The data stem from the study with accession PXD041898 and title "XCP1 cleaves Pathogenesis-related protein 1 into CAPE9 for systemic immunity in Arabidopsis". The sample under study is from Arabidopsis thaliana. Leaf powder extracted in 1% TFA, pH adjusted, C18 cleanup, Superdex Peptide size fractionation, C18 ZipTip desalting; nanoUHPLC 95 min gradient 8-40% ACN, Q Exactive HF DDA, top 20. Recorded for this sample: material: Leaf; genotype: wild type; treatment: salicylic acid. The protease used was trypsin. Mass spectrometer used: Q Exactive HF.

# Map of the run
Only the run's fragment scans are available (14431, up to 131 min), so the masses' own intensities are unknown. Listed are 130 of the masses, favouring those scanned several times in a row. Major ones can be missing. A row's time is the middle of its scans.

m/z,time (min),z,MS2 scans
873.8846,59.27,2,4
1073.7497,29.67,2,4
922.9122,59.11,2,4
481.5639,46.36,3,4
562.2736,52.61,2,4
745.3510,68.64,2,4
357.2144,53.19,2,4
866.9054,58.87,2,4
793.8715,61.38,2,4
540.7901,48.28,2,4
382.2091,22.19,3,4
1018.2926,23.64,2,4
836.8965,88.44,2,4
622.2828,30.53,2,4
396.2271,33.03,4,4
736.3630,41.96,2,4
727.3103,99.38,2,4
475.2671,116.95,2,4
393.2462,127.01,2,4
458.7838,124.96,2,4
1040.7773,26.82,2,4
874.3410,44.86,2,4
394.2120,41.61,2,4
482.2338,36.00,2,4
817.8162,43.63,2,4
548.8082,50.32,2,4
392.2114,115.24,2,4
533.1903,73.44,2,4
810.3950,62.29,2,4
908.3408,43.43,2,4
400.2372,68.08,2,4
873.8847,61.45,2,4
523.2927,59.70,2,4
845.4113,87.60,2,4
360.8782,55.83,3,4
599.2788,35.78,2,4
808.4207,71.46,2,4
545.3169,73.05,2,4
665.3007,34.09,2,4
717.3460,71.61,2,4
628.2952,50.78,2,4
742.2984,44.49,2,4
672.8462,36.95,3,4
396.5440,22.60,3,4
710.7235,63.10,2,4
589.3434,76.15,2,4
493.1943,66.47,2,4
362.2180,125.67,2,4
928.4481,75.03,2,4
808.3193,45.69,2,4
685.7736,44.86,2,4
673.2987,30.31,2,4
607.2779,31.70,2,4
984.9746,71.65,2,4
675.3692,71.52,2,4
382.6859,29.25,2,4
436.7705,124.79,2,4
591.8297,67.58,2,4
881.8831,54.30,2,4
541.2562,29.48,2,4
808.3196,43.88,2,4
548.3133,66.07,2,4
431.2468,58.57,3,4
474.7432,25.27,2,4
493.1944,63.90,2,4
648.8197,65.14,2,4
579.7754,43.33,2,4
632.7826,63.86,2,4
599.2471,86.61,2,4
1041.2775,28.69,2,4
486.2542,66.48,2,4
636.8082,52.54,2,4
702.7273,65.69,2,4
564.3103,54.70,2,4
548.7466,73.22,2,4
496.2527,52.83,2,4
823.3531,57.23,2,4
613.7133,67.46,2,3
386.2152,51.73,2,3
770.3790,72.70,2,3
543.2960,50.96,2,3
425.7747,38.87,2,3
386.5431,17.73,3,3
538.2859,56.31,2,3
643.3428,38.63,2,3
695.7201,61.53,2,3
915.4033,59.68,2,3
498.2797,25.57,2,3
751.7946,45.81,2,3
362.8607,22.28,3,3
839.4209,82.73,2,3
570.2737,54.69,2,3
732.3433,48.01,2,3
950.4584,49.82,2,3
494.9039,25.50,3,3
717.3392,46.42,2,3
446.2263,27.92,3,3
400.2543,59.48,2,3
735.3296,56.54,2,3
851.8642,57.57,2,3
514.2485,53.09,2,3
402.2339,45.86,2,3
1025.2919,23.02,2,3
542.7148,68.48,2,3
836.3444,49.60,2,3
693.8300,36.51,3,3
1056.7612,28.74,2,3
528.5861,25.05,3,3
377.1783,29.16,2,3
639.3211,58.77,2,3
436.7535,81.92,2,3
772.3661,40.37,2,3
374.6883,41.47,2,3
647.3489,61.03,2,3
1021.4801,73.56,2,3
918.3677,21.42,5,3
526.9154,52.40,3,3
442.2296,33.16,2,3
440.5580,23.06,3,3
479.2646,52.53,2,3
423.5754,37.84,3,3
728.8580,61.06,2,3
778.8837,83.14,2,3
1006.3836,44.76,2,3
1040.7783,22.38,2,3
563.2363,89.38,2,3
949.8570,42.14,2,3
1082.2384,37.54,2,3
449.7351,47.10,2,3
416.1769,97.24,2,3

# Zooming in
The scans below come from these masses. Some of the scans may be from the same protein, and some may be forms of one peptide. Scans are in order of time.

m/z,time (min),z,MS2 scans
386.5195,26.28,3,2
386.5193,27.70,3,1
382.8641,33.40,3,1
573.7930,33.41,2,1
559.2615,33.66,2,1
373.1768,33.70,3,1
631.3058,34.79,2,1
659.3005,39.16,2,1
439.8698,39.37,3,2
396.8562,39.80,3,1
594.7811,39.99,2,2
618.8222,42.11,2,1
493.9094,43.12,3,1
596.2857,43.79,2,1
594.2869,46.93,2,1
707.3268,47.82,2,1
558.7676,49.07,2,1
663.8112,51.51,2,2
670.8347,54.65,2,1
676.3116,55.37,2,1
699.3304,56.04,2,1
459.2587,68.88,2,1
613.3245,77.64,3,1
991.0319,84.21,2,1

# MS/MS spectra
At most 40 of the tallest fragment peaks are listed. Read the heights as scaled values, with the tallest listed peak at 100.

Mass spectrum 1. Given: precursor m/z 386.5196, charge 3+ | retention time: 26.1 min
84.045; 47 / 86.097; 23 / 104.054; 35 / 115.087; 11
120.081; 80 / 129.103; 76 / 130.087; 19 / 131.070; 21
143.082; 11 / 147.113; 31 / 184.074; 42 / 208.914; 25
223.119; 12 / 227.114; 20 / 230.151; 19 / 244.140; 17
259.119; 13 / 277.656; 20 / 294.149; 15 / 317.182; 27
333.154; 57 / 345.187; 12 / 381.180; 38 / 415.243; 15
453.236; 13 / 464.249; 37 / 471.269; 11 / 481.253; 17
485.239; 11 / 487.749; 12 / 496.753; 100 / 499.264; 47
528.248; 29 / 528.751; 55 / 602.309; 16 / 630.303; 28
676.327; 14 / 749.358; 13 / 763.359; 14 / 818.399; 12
Leading candidate: TSRPGMFSM[Oxidation]K (very strong)
Source protein: Acyl-CoA-binding domain-containing protein 6 (ACBP6, P57752)
Annotated peaks: 147.113 y(1), 294.149 y(2), 381.180 y(3), 528.248 y(4), 485.239 y(8)(2+), 528.751 y(9)(2+), 345.187 b(3), 499.264 b(5), 630.303 b(6), 129.103 y(1)-H2O, 130.087 y(1)-NH3, 230.151 y(2)-CH4SO, 317.182 y(3)-CH4SO, 464.249 y(4)-CH4SO, 453.236 y(8)-CH4SO(2+), 496.753 y(9)-CH4SO(2+), 481.253 b(5)-H2O, 471.269 a(5), 602.309 a(6), 104.054 M immonium, 120.081 F immonium

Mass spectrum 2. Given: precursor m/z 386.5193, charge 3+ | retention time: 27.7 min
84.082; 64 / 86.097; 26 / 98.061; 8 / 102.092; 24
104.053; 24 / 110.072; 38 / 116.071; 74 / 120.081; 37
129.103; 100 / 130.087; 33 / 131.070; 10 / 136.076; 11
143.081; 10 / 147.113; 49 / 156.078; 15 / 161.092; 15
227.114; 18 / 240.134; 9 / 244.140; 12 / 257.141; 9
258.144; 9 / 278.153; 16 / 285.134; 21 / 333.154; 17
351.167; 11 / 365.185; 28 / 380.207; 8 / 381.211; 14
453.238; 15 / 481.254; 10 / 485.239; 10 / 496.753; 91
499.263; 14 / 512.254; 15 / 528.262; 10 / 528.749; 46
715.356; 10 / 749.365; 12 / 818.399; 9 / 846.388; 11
Same precursor as scan 1, but 2 min later. A modification may sit on another residue here, which would move the fragments between the two sites. Recurring here: scan 1's b(5), y(1), y(8)(2+) and y(9)(2+).
Leading candidate: TSRPGM[Oxidation]FSMK (very strong)
Source protein: Acyl-CoA-binding domain-containing protein 6 (ACBP6, P57752)
Annotated peaks: 147.113 y(1), 278.153 y(2), 365.185 y(3), 512.254 y(4), 485.239 y(8)(2+), 528.749 y(9)(2+), 499.263 b(5), 129.103 y(1)-H2O, 130.087 y(1)-NH3, 749.365 y(7)-CH4SO, 453.238 y(8)-CH4SO(2+), 496.753 y(9)-CH4SO(2+), 481.254 b(5)-H2O, 161.092 a(2), 84.082 K-NH3 immonium, 104.053 M immonium, 120.081 F immonium

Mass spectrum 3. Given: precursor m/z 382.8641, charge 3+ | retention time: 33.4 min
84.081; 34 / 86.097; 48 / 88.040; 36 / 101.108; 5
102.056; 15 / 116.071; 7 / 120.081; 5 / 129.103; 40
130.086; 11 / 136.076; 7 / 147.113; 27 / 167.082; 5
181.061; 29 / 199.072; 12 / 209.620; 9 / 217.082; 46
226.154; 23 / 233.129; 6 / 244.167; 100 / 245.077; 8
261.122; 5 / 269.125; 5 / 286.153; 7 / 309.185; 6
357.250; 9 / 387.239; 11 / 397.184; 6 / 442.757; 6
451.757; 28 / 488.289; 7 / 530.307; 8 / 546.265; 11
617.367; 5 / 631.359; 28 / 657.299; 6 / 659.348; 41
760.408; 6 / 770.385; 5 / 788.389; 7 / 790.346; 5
Leading candidate: DEERPYLPK (very strong)
Source protein: Asparagine synthetase [glutamine-hydrolyzing] 1 (ASN1, P49078) (or a close relative)
Annotated peaks: 147.113 y(1), 244.167 y(2), 357.250 y(3), 617.367 y(5), 309.185 y(5)(2+), 387.239 y(6)(2+), 451.757 y(7)(2+), 245.077 b(2), 790.346 b(6), 129.103 y(1)-H2O, 130.086 y(1)-NH3, 226.154 y(2)-H2O, 442.757 y(7)-H2O(2+), 88.040 a(1), 217.082 a(2), 233.129 int. PY-CO, 261.122 int. PY, 286.153 int. ER, 530.307 int. RPYL, 546.265 int. ERPY, 84.081 K-NH3 immonium, 86.097 L/I immonium, 101.108 K immonium, 102.056 E immonium, 136.076 Y immonium

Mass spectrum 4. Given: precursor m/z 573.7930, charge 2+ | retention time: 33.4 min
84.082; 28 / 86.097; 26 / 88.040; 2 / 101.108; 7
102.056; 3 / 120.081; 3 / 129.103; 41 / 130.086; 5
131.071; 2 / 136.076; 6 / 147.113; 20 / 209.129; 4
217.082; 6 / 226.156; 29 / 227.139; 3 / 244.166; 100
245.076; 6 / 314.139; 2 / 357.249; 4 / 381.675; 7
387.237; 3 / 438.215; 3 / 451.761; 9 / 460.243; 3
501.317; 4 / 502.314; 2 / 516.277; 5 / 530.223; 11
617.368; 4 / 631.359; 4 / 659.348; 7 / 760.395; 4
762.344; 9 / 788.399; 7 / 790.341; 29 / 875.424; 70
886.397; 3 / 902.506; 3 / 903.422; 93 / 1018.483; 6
The same neutral mass as scan 3, in a different charge state and at about the same time. Recurring here: scan 3's b(2), b(6), y(1), y(2), y(3), y(5), y(6)(2+) and y(7)(2+).
Leading candidate: DEERPYLPK (very strong)
Source protein: Asparagine synthetase [glutamine-hydrolyzing] 1 (ASN1, P49078) (or a close relative)
Annotated peaks: 147.113 y(1), 244.166 y(2), 357.249 y(3), 617.368 y(5), 387.237 y(6)(2+), 902.506 y(7), 451.761 y(7)(2+), 516.277 y(8)(2+), 245.076 b(2), 530.223 b(4), 314.139 b(5)(2+), 790.341 b(6), 903.422 b(7), 129.103 y(1)-H2O, 130.086 y(1)-NH3, 226.156 y(2)-H2O, 227.139 y(2)-NH3, 886.397 b(7)-NH3, 88.040 a(1), 217.082 a(2), 762.344 a(6), 875.424 a(7), 84.082 K-NH3 immonium, 86.097 L/I immonium, 101.108 K immonium, 102.056 E immonium, 136.076 Y immonium

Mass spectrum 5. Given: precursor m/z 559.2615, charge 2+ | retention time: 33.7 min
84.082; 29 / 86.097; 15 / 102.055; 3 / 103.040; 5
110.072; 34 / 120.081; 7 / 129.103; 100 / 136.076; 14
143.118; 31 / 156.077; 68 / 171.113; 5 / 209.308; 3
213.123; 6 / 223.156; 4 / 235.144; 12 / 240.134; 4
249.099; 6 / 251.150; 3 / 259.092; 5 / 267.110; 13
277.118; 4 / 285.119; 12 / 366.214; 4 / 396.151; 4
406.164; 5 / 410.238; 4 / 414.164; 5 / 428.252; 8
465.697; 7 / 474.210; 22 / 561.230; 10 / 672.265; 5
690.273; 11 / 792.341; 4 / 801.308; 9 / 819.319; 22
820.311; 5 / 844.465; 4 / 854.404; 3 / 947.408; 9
Leading candidate: GLKEEFEEH (very strong)
Source protein: Acyl-CoA-binding domain-containing protein 6 (ACBP6, P57752)
Annotated peaks: 156.077 y(1), 285.119 y(2), 414.164 y(3), 561.230 y(4), 690.273 y(5), 819.319 y(6), 947.408 y(7), 474.210 y(7)(2+), 171.113 b(2), 428.252 b(4), 267.110 y(2)-H2O, 396.151 y(3)-H2O, 672.265 y(5)-H2O, 801.308 y(6)-H2O, 465.697 y(7)-NH3(2+), 410.238 b(4)-H2O, 143.118 a(2), 259.092 int. EE, 277.118 int. EF, 406.164 int. EEF, 84.082 K-NH3 immonium, 86.097 L/I immonium, 102.055 E immonium, 110.072 H immonium, 120.081 F immonium

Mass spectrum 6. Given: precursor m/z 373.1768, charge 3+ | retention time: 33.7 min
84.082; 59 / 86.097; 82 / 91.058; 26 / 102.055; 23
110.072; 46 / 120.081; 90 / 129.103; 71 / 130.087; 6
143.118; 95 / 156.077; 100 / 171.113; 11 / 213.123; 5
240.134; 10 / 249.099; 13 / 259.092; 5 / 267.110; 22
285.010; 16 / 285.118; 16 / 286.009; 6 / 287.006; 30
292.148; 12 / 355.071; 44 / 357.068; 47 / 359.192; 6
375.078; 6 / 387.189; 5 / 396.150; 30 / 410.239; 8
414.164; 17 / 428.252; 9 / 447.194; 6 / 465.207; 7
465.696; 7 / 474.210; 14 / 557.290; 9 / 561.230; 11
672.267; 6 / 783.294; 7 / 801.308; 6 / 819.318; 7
Same neutral mass as scan 5, in a different charge state and at about the same time. Recurring here: scan 5's b(2), b(4), y(1), y(2), y(3), y(4), y(6) and y(7)(2+).
Leading candidate: GLKEEFEEH (very strong)
Source protein: Acyl-CoA-binding domain-containing protein 6 (ACBP6, P57752)
Annotated peaks: 156.077 y(1), 285.118 y(2), 414.164 y(3), 561.230 y(4), 819.318 y(6), 474.210 y(7)(2+), 171.113 b(2), 428.252 b(4), 557.290 b(5), 267.110 y(2)-H2O, 396.150 y(3)-H2O, 672.267 y(5)-H2O, 801.308 y(6)-H2O, 465.207 y(7)-H2O(2+), 465.696 y(7)-NH3(2+), 410.239 b(4)-H2O, 143.118 a(2), 259.092 int. EE, 387.189 int. KEE, 84.082 K-NH3 immonium, 86.097 L/I immonium, 102.055 E immonium, 110.072 H immonium, 120.081 F immonium

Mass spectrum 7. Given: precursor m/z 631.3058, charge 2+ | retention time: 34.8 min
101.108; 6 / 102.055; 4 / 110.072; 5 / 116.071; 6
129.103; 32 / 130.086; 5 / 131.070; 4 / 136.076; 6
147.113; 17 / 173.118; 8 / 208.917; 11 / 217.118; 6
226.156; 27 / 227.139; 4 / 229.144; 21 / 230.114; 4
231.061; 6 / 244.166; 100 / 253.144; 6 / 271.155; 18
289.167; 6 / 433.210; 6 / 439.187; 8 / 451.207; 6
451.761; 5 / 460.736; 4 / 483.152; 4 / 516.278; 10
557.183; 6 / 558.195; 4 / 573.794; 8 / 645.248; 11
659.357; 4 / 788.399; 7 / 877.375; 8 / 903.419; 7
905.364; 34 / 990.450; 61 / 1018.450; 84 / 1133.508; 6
Relative to scan 4, the neutral mass is about 115.03 Da heavier. Recurring here: scan 4's y(1), y(2), y(7)(2+) and y(8)(2+). Moved by the same mass: that scan's b(4) to 645.248 (b(5) here), b(6) to 905.364 (b(7) here), b(7) to 1018.450 (b(8) here).
Leading candidate: DDEERPYLPK (very strong)
Source protein: Asparagine synthetase [glutamine-hydrolyzing] 1 (ASN1, P49078) (or a close relative)
Annotated peaks: 147.113 y(1), 244.166 y(2), 451.761 y(7)(2+), 516.278 y(8)(2+), 573.794 y(9)(2+), 231.061 b(2), 645.248 b(5), 905.364 b(7), 1018.450 b(8), 129.103 y(1)-H2O, 130.086 y(1)-NH3, 226.156 y(2)-H2O, 227.139 y(2)-NH3, 877.375 a(7), 990.450 a(8), 101.108 K immonium, 102.055 E immonium, 136.076 Y immonium

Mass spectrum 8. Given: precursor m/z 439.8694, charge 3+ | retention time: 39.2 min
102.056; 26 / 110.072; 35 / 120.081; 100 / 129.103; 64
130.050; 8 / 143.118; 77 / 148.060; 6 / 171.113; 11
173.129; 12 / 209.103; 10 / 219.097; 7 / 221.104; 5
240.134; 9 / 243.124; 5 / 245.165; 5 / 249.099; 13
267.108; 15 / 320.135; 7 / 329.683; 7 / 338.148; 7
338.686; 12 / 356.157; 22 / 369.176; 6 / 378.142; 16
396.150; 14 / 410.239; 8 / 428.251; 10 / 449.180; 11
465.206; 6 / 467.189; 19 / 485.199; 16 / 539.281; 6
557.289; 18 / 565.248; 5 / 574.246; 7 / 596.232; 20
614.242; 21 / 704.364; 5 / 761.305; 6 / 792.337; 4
Compared with scan 6, this peptide measures about 200.08 Da heavier. The peaks in common include scan 6's b(2), b(4) and b(5). Shifted by that mass, divided by the ion's charge: that scan's y(1) to 356.157 (y(3) here), y(2) to 485.199 (y(4) here), y(3) to 614.242 (y(5) here), y(4) to 761.305 (y(6) here), y(7)(2+) to 574.246 (y(9)(2+) here).
Leading candidate: GLKEEFEEHAE (very strong)
Source protein: Acyl-CoA-binding domain-containing protein 6 (ACBP6, P57752)
Annotated peaks: 148.060 y(1), 219.097 y(2), 356.157 y(3), 485.199 y(4), 614.242 y(5), 761.305 y(6), 574.246 y(9)(2+), 171.113 b(2), 428.251 b(4), 557.289 b(5), 704.364 b(6), 130.050 y(1)-H2O, 338.148 y(3)-H2O, 467.189 y(4)-H2O, 596.232 y(5)-H2O, 565.248 y(9)-H2O(2+), 410.239 b(4)-H2O, 539.281 b(5)-H2O, 143.118 a(2), 209.103 int. HA, 249.099 int. EH-H2O, 267.108 int. EH, 378.142 int. EEH-H2O, 396.150 int. EEH, 102.056 E immonium, 110.072 H immonium, 120.081 F immonium

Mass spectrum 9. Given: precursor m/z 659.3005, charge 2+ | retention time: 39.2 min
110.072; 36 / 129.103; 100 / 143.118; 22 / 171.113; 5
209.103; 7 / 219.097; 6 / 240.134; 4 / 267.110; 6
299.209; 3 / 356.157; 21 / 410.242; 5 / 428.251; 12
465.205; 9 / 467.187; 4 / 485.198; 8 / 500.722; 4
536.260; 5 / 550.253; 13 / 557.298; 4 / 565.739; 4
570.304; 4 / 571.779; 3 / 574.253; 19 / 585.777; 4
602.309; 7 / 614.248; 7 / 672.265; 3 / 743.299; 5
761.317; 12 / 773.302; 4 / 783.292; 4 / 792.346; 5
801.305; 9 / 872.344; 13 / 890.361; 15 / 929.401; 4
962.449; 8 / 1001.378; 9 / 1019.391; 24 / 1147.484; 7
The same neutral mass as scan 8, at another charge and at about the same time. Shared peaks include that scan's b(4), b(5), y(2), y(3), y(4), y(5), y(6) and y(9)(2+).
Leading candidate: GLKEEFEEHAE (very strong)
Source protein: Acyl-CoA-binding domain-containing protein 6 (ACBP6, P57752)
Annotated peaks: 219.097 y(2), 356.157 y(3), 485.198 y(4), 614.248 y(5), 761.317 y(6), 890.361 y(7), 1019.391 y(8), 1147.484 y(9), 574.253 y(9)(2+), 171.113 b(2), 299.209 b(3), 428.251 b(4), 557.298 b(5), 962.449 b(8), 550.253 b(9)(2+), 585.777 b(10)(2+), 467.187 y(4)-H2O, 743.299 y(6)-H2O, 872.344 y(7)-H2O, 1001.378 y(8)-H2O, 565.739 y(9)-NH3(2+), 410.242 b(4)-H2O, 143.118 a(2), 209.103 int. HA, 267.110 int. EH, 110.072 H immonium

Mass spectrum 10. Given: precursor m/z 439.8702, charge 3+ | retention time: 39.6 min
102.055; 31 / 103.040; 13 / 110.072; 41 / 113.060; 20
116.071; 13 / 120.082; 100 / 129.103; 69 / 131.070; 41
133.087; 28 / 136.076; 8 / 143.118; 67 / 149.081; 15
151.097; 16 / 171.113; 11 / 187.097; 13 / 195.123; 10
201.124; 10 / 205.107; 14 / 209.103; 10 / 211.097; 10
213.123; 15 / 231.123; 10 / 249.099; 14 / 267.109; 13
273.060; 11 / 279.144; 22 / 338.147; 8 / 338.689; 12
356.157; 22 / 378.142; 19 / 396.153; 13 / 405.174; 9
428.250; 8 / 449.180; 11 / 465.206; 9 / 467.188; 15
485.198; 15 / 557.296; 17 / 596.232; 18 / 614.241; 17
Same neutral mass as scan 9, in a different charge state and at about the same time. Shared peaks include that scan's b(2), b(4), b(5), y(3), y(4) and y(5).
Leading candidate: GLKEEFEEHAE (very strong)
Source protein: Acyl-CoA-binding domain-containing protein 6 (ACBP6, P57752)
Annotated peaks: 356.157 y(3), 485.198 y(4), 614.241 y(5), 171.113 b(2), 428.250 b(4), 557.296 b(5), 338.147 y(3)-H2O, 467.188 y(4)-H2O, 596.232 y(5)-H2O, 143.118 a(2), 209.103 int. HA, 249.099 int. EH-H2O, 267.109 int. EH, 378.142 int. EEH-H2O, 396.153 int. EEH, 102.055 E immonium, 110.072 H immonium, 120.082 F immonium

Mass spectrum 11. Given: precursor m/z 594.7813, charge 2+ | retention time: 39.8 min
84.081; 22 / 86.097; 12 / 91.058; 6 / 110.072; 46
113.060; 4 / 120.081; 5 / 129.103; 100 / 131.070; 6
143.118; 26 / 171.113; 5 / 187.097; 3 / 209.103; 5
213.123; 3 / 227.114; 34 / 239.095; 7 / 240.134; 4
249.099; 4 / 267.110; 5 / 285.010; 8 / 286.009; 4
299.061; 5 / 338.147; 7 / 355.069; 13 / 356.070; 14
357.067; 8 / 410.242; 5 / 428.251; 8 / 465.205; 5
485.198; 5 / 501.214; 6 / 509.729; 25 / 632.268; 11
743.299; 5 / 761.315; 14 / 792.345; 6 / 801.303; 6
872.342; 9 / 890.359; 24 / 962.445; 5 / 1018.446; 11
Relative to scan 6, this peptide measures about 71.04 Da heavier. Recurring here: that scan's b(2) and b(4). Shifted by that mass, divided by the ion's charge: that scan's y(1) to 227.114 (y(2) here), y(3) to 485.198 (y(4) here), y(4) to 632.268 (y(5) here), y(6) to 890.359 (y(7) here), y(7)(2+) to 509.729 (y(8)(2+) here).
Leading candidate: GLKEEFEEHA (very strong)
Source protein: Acyl-CoA-binding domain-containing protein 6 (ACBP6, P57752)
Annotated peaks: 227.114 y(2), 485.198 y(4), 632.268 y(5), 761.315 y(6), 890.359 y(7), 1018.446 y(8), 509.729 y(8)(2+), 171.113 b(2), 428.251 b(4), 962.445 b(8), 209.103 y(2)-H2O, 338.147 y(3)-H2O, 743.299 y(6)-H2O, 872.342 y(7)-H2O, 501.214 y(8)-NH3(2+), 410.242 b(4)-H2O, 143.118 a(2), 249.099 int. EH-H2O, 267.110 int. EH, 84.081 K-NH3 immonium, 86.097 L/I immonium, 110.072 H immonium, 120.081 F immonium

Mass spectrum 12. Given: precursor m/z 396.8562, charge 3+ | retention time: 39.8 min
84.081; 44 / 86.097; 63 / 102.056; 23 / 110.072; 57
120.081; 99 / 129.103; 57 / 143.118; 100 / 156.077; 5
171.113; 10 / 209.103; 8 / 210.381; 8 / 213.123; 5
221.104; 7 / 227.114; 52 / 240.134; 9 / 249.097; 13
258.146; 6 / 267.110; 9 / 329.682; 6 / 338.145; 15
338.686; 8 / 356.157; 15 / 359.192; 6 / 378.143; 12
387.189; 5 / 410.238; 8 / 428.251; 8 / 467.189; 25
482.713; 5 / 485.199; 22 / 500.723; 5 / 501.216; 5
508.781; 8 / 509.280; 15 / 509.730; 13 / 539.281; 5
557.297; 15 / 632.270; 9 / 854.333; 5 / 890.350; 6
Same neutral mass as scan 11, at another charge and at about the same time. Recurring here: scan 11's b(2), b(4), y(2), y(4), y(5), y(7) and y(8)(2+).
Leading candidate: GLKEEFEEHA (very strong)
Source protein: Acyl-CoA-binding domain-containing protein 6 (ACBP6, P57752)
Annotated peaks: 227.114 y(2), 356.157 y(3), 485.199 y(4), 632.270 y(5), 890.350 y(7), 509.730 y(8)(2+), 171.113 b(2), 428.251 b(4), 557.297 b(5), 209.103 y(2)-H2O, 338.145 y(3)-H2O, 467.189 y(4)-H2O, 500.723 y(8)-H2O(2+), 501.216 y(8)-NH3(2+), 410.238 b(4)-H2O, 539.281 b(5)-H2O, 143.118 a(2), 240.134 int. KE-H2O, 249.097 int. EH-H2O, 258.146 int. KE, 267.110 int. EH, 387.189 int. KEE, 84.081 K-NH3 immonium, 86.097 L/I immonium, 102.056 E immonium, 110.072 H immonium, 120.081 F immonium

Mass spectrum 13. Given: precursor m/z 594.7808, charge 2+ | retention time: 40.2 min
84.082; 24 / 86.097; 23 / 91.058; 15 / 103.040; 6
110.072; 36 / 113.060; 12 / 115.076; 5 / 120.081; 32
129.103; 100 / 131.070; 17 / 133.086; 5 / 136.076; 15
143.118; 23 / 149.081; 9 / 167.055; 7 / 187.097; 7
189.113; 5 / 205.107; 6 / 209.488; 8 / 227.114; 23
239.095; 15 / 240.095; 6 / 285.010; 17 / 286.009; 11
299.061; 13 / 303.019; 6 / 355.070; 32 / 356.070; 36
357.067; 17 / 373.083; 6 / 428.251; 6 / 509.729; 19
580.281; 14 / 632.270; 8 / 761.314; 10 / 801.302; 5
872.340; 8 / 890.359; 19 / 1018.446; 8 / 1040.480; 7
The same neutral mass as scan 12, in a different charge state and at about the same time. The peaks in common include that scan's b(4), y(2), y(5), y(7) and y(8)(2+).
Leading candidate: GLKEEFEEHA (very strong)
Source protein: Acyl-CoA-binding domain-containing protein 6 (ACBP6, P57752)
Annotated peaks: 227.114 y(2), 632.270 y(5), 761.314 y(6), 890.359 y(7), 1018.446 y(8), 509.729 y(8)(2+), 428.251 b(4), 872.340 y(7)-H2O, 143.118 a(2), 84.082 K-NH3 immonium, 86.097 L/I immonium, 110.072 H immonium, 120.081 F immonium

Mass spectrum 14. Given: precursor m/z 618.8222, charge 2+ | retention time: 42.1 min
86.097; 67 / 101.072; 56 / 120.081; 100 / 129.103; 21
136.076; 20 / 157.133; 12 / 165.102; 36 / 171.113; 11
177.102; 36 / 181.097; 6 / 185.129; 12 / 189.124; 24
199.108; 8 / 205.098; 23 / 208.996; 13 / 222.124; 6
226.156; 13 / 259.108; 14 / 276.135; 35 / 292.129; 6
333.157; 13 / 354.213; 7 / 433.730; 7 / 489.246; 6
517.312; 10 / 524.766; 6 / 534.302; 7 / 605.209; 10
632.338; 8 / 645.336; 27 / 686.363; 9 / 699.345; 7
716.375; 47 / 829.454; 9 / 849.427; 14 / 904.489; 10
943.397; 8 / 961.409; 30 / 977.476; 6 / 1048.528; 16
Leading candidate: GFQPKQYQALG (very strong)
Source protein: Aquaporin PIP1-1 (PIP1-1, P61837) (or a close relative)
Annotated peaks: 189.124 y(2), 904.489 y(8), 205.098 b(2), 333.157 b(3), 686.363 b(6), 849.427 b(7), 489.246 b(8)(2+), 1048.528 b(9), 524.766 b(9)(2+), 171.113 y(2)-H2O, 177.102 a(2), 157.133 int. AL-CO, 185.129 int. AL, 226.156 int. PK, 276.135 int. FQ, 292.129 int. QY, 354.213 int. QPK, 645.336 int. PKQYQ, 716.375 int. PKQYQA, 86.097 L/I immonium, 101.072 Q immonium, 120.081 F immonium, 136.076 Y immonium

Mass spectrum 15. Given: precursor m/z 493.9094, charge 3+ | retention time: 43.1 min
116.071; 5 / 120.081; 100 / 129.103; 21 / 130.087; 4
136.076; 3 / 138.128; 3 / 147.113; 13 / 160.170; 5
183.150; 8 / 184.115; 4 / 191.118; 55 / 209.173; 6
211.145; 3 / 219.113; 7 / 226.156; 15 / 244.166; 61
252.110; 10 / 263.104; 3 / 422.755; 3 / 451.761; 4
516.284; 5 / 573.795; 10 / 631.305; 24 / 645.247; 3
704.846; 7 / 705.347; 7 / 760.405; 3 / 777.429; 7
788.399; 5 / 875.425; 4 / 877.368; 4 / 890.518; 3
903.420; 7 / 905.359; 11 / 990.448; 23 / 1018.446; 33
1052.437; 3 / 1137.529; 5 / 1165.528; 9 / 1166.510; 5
Relative to scan 7, the neutral mass is about 218.11 Da heavier. Recurring here: that scan's y(1), y(2), y(7)(2+), y(8)(2+) and y(9)(2+).
Leading candidate: AFDDEERPYLPK (very strong)
Source protein: Asparagine synthetase [glutamine-hydrolyzing] 1 (ASN1, P49078) (or a close relative)
Annotated peaks: 147.113 y(1), 244.166 y(2), 451.761 y(7)(2+), 516.284 y(8)(2+), 573.795 y(9)(2+), 631.305 y(10)(2+), 704.846 y(11)(2+), 219.113 b(2), 129.103 y(1)-H2O, 130.087 y(1)-NH3, 226.156 y(2)-H2O, 191.118 a(2), 183.150 int. LP-CO, 211.145 int. LP, 263.104 int. FD, 120.081 F immonium, 136.076 Y immonium, 705.347 y(11)(2+) iso1

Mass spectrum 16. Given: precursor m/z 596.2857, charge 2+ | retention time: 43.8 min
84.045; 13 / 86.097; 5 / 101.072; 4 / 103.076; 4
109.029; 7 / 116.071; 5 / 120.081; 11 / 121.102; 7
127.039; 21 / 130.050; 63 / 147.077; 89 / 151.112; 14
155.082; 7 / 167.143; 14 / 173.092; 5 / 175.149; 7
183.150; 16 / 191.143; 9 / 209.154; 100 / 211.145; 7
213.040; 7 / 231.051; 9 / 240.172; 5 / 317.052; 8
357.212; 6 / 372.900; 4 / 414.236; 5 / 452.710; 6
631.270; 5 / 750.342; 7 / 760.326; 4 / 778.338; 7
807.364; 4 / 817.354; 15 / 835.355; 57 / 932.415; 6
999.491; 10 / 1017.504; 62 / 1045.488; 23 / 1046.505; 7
Leading candidate: EERDTFGPIQ (very strong)
Source protein: Fumarate hydratase 2 (FUM2, Q9FI53) (or a close relative)
Annotated peaks: 147.077 y(1), 357.212 y(3), 414.236 y(4), 631.270 b(5), 778.338 b(6), 835.355 b(7), 932.415 b(8), 1045.488 b(9), 130.050 y(1)-NH3, 760.326 b(6)-H2O, 817.354 b(7)-H2O, 750.342 a(6), 807.364 a(7), 1017.504 a(9), 155.082 int. GP, 183.150 int. PI-CO, 211.145 int. PI, 84.045 E-H2O immonium, 86.097 L/I immonium, 101.072 Q immonium, 120.081 F immonium

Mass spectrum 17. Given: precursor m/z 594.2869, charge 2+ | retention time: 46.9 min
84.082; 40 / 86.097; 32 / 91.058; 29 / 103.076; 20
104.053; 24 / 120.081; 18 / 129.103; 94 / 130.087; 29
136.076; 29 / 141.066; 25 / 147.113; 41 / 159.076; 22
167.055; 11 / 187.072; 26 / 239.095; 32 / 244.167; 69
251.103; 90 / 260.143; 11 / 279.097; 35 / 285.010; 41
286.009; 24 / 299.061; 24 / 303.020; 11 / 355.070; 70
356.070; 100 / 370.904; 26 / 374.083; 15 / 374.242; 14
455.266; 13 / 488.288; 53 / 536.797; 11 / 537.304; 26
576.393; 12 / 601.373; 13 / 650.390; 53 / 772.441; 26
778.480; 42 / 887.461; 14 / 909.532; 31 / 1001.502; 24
Leading candidate: ADGGDGNLPFPK (very strong)
Source protein: Respiratory burst oxidase homolog protein D (RBOHD, Q9FIJ0)
Annotated peaks: 147.113 y(1), 244.167 y(2), 488.288 y(4), 601.373 y(5), 772.441 y(7), 887.461 y(8), 1001.502 y(10), 187.072 b(2), 129.103 y(1)-H2O, 130.087 y(1)-NH3, 159.076 a(2), 455.266 int. LPFP, 84.082 K-NH3 immonium, 86.097 L/I immonium, 120.081 F immonium

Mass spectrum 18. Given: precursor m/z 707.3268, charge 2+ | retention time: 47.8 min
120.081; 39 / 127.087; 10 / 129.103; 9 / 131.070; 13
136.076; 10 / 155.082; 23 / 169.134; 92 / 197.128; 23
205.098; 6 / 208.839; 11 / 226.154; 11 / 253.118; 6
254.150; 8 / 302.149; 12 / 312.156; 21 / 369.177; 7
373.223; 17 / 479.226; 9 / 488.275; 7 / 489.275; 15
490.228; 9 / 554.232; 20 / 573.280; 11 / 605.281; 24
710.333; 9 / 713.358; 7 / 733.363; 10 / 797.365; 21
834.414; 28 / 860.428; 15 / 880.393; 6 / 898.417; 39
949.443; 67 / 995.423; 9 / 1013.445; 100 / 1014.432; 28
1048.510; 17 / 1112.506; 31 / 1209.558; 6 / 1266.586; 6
Leading candidate: FGPVDTSRPGM[Oxidation]FS (strong); or FGPVDTSRP[Oxidation]GMFS (very weak)
Source protein: Acyl-CoA-binding domain-containing protein 6 (ACBP6, P57752)
Annotated peaks for the leading candidate: 253.118 y(2), 554.232 y(5), 710.333 y(6), 797.365 y(7), 898.417 y(8), 1013.445 y(9), 1112.506 y(10), 1209.558 y(11), 605.281 y(11)(2+), 1266.586 y(12), 205.098 b(2), 302.149 b(3), 860.428 b(8), 490.228 y(5)-CH4SO, 733.363 y(7)-CH4SO, 834.414 y(8)-CH4SO, 880.393 y(8)-H2O, 949.443 y(9)-CH4SO, 995.423 y(9)-H2O, 1048.510 y(10)-CH4SO, 127.087 int. GP-CO, 155.082 int. GP, 169.134 int. PV-CO, 197.128 int. PV, 254.150 int. GPV, 312.156 int. PVD, 369.177 int. GPVD, 120.081 F immonium

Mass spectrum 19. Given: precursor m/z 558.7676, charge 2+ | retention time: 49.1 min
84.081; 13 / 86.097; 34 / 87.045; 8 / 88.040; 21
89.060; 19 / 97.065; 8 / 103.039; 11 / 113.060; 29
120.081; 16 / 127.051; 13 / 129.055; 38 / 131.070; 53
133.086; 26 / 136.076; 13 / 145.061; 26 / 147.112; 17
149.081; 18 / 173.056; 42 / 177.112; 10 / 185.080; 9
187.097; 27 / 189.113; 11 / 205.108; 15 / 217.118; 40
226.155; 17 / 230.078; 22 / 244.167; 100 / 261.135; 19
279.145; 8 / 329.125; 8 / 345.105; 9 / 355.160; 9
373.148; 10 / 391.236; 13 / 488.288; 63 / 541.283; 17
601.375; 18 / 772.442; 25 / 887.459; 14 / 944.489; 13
Against scan 17, this peptide measures about 71.04 Da lighter. Shared peaks include that scan's y(1), y(2), y(4), y(5), y(7) and y(8).
Leading candidate: DGGDGNLPFPK (very strong)
Source protein: Respiratory burst oxidase homolog protein D (RBOHD, Q9FIJ0)
Annotated peaks: 147.112 y(1), 244.167 y(2), 391.236 y(3), 488.288 y(4), 601.375 y(5), 772.442 y(7), 887.459 y(8), 944.489 y(9), 173.056 b(2), 230.078 b(3), 345.105 b(4), 226.155 y(2)-H2O, 88.040 a(1), 145.061 a(2), 84.081 K-NH3 immonium, 86.097 L/I immonium, 120.081 F immonium

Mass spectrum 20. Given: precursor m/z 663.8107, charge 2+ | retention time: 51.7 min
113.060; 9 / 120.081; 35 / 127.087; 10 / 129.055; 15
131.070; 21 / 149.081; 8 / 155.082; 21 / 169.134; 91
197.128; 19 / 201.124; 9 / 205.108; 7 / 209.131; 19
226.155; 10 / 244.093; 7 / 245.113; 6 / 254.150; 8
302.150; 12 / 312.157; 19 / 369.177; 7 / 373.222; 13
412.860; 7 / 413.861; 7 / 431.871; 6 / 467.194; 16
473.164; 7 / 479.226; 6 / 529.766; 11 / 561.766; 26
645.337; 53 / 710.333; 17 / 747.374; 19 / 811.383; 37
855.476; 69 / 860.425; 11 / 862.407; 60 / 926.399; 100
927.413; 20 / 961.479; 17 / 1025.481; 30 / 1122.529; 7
Relative to scan 18, this peptide measures about 87.03 Da lighter. Recurring here: scan 18's b(3) and b(8). Shifted by that mass: that scan's y(5) to 467.194 (y(4) here), y(7) to 710.333 (y(6) here), y(8) to 811.383 (y(7) here), y(9) to 926.399 (y(8) here), y(10) to 1025.481 (y(9) here).
Leading candidate: FGPVDTSRPGM[Oxidation]F (strong); or FGPVDTSRP[Oxidation]GMF (very weak)
Source protein: Acyl-CoA-binding domain-containing protein 6 (ACBP6, P57752)
Annotated peaks for the leading candidate: 467.194 y(4), 710.333 y(6), 811.383 y(7), 926.399 y(8), 1025.481 y(9), 1122.529 y(10), 561.766 y(10)(2+), 302.150 b(3), 860.425 b(8), 747.374 y(7)-CH4SO, 862.407 y(8)-CH4SO, 961.479 y(9)-CH4SO, 529.766 y(10)-CH4SO(2+), 254.150 int. GPV, 312.157 int. PVD, 369.177 int. GPVD, 120.081 F immonium

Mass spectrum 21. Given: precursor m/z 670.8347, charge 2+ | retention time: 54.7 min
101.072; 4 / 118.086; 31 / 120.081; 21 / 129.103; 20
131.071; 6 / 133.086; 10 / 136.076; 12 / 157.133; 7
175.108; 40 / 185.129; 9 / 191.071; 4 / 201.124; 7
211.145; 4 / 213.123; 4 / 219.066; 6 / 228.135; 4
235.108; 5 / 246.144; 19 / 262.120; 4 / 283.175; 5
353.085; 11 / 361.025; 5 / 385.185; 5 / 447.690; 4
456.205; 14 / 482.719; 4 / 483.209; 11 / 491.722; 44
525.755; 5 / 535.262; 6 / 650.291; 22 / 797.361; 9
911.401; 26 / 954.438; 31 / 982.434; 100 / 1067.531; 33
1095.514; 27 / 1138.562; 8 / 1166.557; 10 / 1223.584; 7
Leading candidate: SRYQDFNAIAGV (very strong)
Source protein: Hyperosmolality-gated Ca2+ permeable channel 3.1 (OSCA3.1, Q9C8G5)
Annotated peaks: 118.086 y(1), 175.108 y(2), 246.144 y(3), 535.262 b(4), 650.291 b(5), 797.361 b(6), 911.401 b(7), 456.205 b(7)(2+), 982.434 b(8), 491.722 b(8)(2+), 1095.514 b(9), 1166.557 b(10), 1223.584 b(11), 228.135 y(3)-H2O, 447.690 b(7)-NH3(2+), 482.719 b(8)-H2O(2+), 483.209 b(8)-NH3(2+), 954.438 a(8), 1067.531 a(9), 1138.562 a(10), 157.133 int. AI-CO, 185.129 int. AI, 262.120 int. FN, 101.072 Q immonium, 120.081 F immonium, 136.076 Y immonium

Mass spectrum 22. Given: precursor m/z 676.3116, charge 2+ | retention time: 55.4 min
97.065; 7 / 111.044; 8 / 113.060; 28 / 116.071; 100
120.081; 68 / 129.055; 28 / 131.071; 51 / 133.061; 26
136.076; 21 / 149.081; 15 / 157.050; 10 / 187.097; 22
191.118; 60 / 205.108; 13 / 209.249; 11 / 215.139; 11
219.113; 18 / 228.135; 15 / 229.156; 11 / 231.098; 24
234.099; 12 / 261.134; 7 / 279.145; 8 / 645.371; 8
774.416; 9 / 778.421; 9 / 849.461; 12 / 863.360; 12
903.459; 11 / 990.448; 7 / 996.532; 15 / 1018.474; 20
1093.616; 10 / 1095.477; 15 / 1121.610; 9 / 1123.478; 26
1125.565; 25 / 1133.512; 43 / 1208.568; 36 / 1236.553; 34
Leading candidate: AFDDEERPYLP (very strong)
Source protein: Asparagine synthetase [glutamine-hydrolyzing] 1 (ASN1, P49078) (or a close relative)
Annotated peaks: 116.071 y(1), 229.156 y(2), 645.371 y(5), 774.416 y(6), 903.459 y(7), 1018.474 y(8), 1133.512 y(9), 219.113 b(2), 863.360 b(7), 1123.478 b(9), 1236.553 b(10), 191.118 a(2), 1095.477 a(9), 1208.568 a(10), 120.081 F immonium, 136.076 Y immonium

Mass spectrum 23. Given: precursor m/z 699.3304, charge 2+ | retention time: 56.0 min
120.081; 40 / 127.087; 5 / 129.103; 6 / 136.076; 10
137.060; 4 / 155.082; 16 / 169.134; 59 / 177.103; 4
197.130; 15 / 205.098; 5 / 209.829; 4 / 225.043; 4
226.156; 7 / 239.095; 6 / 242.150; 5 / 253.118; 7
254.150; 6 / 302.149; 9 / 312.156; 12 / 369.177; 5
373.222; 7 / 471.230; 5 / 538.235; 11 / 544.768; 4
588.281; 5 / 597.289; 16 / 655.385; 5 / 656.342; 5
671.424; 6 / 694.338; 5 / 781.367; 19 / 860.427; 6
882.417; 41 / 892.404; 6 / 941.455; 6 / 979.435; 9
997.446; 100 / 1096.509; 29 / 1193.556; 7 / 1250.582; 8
Compared with scan 18, the neutral mass is about 15.99 Da lighter. Shared peaks include that scan's b(2), b(3), b(8) and y(2). Moved by the same mass: scan 18's y(5) to 538.235, y(6) to 694.338, y(7) to 781.367, y(8) to 882.417, y(9) to 997.446.
Leading candidate: FGPVDTSRPGMFS (very strong)
Source protein: Acyl-CoA-binding domain-containing protein 6 (ACBP6, P57752)
Annotated peaks: 253.118 y(2), 538.235 y(5), 694.338 y(6), 781.367 y(7), 882.417 y(8), 997.446 y(9), 1096.509 y(10), 1193.556 y(11), 597.289 y(11)(2+), 1250.582 y(12), 205.098 b(2), 302.149 b(3), 860.427 b(8), 979.435 y(9)-H2O, 588.281 y(11)-H2O(2+), 177.103 a(2), 127.087 int. GP-CO, 155.082 int. GP, 169.134 int. PV-CO, 197.130 int. PV, 254.150 int. GPV, 312.156 int. PVD, 369.177 int. GPVD, 120.081 F immonium

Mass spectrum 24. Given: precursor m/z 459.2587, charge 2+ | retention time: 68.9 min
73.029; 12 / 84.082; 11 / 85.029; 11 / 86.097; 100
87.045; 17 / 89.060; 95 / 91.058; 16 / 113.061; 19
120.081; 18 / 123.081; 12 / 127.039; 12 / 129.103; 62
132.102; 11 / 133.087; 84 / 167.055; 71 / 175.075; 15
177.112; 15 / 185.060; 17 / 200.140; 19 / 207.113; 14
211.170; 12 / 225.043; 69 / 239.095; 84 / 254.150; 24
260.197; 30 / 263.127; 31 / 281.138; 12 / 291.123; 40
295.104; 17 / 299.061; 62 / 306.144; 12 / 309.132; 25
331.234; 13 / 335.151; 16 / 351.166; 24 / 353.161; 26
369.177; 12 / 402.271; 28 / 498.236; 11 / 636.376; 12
Leading candidate: [Gln->pyro-Glu]-QGISFAAKI (very strong)
Source protein: Monodehydroascorbate reductase 1, peroxisomal (MDAR1, Q9LFA3)
Annotated peaks: 132.102 y(1), 260.197 y(2), 331.234 y(3), 402.271 y(4), 636.376 y(6), 369.177 b(4), 351.166 b(4)-H2O, 498.236 b(5)-H2O, 254.150 a(3), 306.144 int. SFA, 84.082 K-NH3 immonium, 86.097 L/I immonium, 120.081 F immonium

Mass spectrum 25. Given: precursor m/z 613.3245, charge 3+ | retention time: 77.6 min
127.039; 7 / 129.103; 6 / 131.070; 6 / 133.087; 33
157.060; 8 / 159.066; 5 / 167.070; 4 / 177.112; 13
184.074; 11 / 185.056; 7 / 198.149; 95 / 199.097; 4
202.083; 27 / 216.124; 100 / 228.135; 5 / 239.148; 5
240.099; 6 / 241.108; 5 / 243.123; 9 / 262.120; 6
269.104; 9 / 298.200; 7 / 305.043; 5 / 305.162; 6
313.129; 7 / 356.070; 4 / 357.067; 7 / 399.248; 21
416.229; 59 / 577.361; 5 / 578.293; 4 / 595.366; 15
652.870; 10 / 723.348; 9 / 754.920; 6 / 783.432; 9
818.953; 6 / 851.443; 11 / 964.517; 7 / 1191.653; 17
Leading candidate: SNAGGFLGGLIKWNFEK (very strong)
Source protein: Phospholipid hydroperoxide glutathione peroxidase 1, chloroplastic (GPX1, P52032)
Annotated peaks: 723.348 y(5), 851.443 y(6), 964.517 y(7), 1191.653 y(10), 652.870 y(11)(2+), 754.920 y(13)(2+), 783.432 y(14)(2+), 818.953 y(15)(2+), 202.083 b(2), 129.103 y(1)-H2O, 184.074 b(2)-H2O, 185.056 b(2)-NH3, 228.135 int. LGG, 262.120 int. GGF

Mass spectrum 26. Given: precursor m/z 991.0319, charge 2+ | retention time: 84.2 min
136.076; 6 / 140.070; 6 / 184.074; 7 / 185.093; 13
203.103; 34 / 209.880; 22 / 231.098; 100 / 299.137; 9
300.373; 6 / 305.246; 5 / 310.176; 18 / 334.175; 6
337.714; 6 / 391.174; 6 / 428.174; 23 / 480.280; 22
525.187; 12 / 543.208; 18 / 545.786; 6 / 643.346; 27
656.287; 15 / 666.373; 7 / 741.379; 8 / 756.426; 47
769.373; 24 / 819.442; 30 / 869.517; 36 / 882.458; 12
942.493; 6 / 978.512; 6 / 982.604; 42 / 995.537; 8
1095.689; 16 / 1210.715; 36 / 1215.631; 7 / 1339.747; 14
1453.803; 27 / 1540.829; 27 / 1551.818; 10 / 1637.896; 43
Leading candidate: TELPSNEDLLILYGLYK (very strong)
Source protein: Acyl-CoA-binding domain-containing protein 6 (ACBP6, P57752)
Annotated peaks: 310.176 y(2), 480.280 y(4), 643.346 y(5), 756.426 y(6), 869.517 y(7), 982.604 y(8), 1095.689 y(9), 1210.715 y(10), 1339.747 y(11), 1453.803 y(12), 1540.829 y(13), 1637.896 y(14), 819.442 y(14)(2+), 231.098 b(2), 203.103 a(2), 185.093 int. PS, 299.137 int. PSN, 334.175 int. LYG, 543.208 int. PSNED, 656.287 int. PSNEDL, 136.076 Y immonium

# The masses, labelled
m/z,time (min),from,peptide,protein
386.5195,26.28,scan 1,TSRPGMFSM[Oxidation]K,ACBP6
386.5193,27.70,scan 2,TSRPGM[Oxidation]FSMK,ACBP6
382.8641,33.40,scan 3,DEERPYLPK,ASN1 (or a close relative)
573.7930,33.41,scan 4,DEERPYLPK,ASN1 (or a close relative)
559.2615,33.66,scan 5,GLKEEFEEH,ACBP6
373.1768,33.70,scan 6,GLKEEFEEH,ACBP6
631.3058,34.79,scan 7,DDEERPYLPK,ASN1 (or a close relative)
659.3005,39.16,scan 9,GLKEEFEEHAE,ACBP6
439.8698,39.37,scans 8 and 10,GLKEEFEEHAE,ACBP6
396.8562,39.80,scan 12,GLKEEFEEHA,ACBP6
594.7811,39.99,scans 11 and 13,GLKEEFEEHA,ACBP6
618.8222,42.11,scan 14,GFQPKQYQALG,PIP1-1 (or a close relative)
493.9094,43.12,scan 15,AFDDEERPYLPK,ASN1 (or a close relative)
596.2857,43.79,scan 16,EERDTFGPIQ,FUM2 (or a close relative)
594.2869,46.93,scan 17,ADGGDGNLPFPK,RBOHD
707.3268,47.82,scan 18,FGPVDTSRPGM[Oxidation]FS (site uncertain),ACBP6
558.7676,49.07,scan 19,DGGDGNLPFPK,RBOHD
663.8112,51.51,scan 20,FGPVDTSRPGM[Oxidation]F (site uncertain),ACBP6
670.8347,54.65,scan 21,SRYQDFNAIAGV,OSCA3.1
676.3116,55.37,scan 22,AFDDEERPYLP,ASN1 (or a close relative)
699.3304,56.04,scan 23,FGPVDTSRPGMFS,ACBP6
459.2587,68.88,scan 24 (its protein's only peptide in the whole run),[Gln->pyro-Glu]-QGISFAAKI,MDAR1 (rests on one peptide)
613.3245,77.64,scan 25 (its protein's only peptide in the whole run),SNAGGFLGGLIKWNFEK,GPX1 (rests on one peptide)
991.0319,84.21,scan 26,TELPSNEDLLILYGLYK,ACBP6

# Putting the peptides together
- Scans 1, 2, 5, 6, 8, 9, 10, 11, 12, 13, 18, 20, 23 and 26: 7 peptides of Acyl-CoA-binding domain-containing protein 6 (ACBP6, P57752). These scans cover residues 2-12, 18-34 and 38-52 of its 92 residues.
- Scans 3, 4, 7, 15 and 22: 4 peptides of Asparagine synthetase [glutamine-hydrolyzing] 1 (ASN1, P49078). These scans cover residues 432-443 of its 584 residues. Each could also come from a close relative.
- Scans 17 and 19: 2 peptides of Respiratory burst oxidase homolog protein D (RBOHD, Q9FIJ0). These scans cover residues 708-719 of its 921 residues.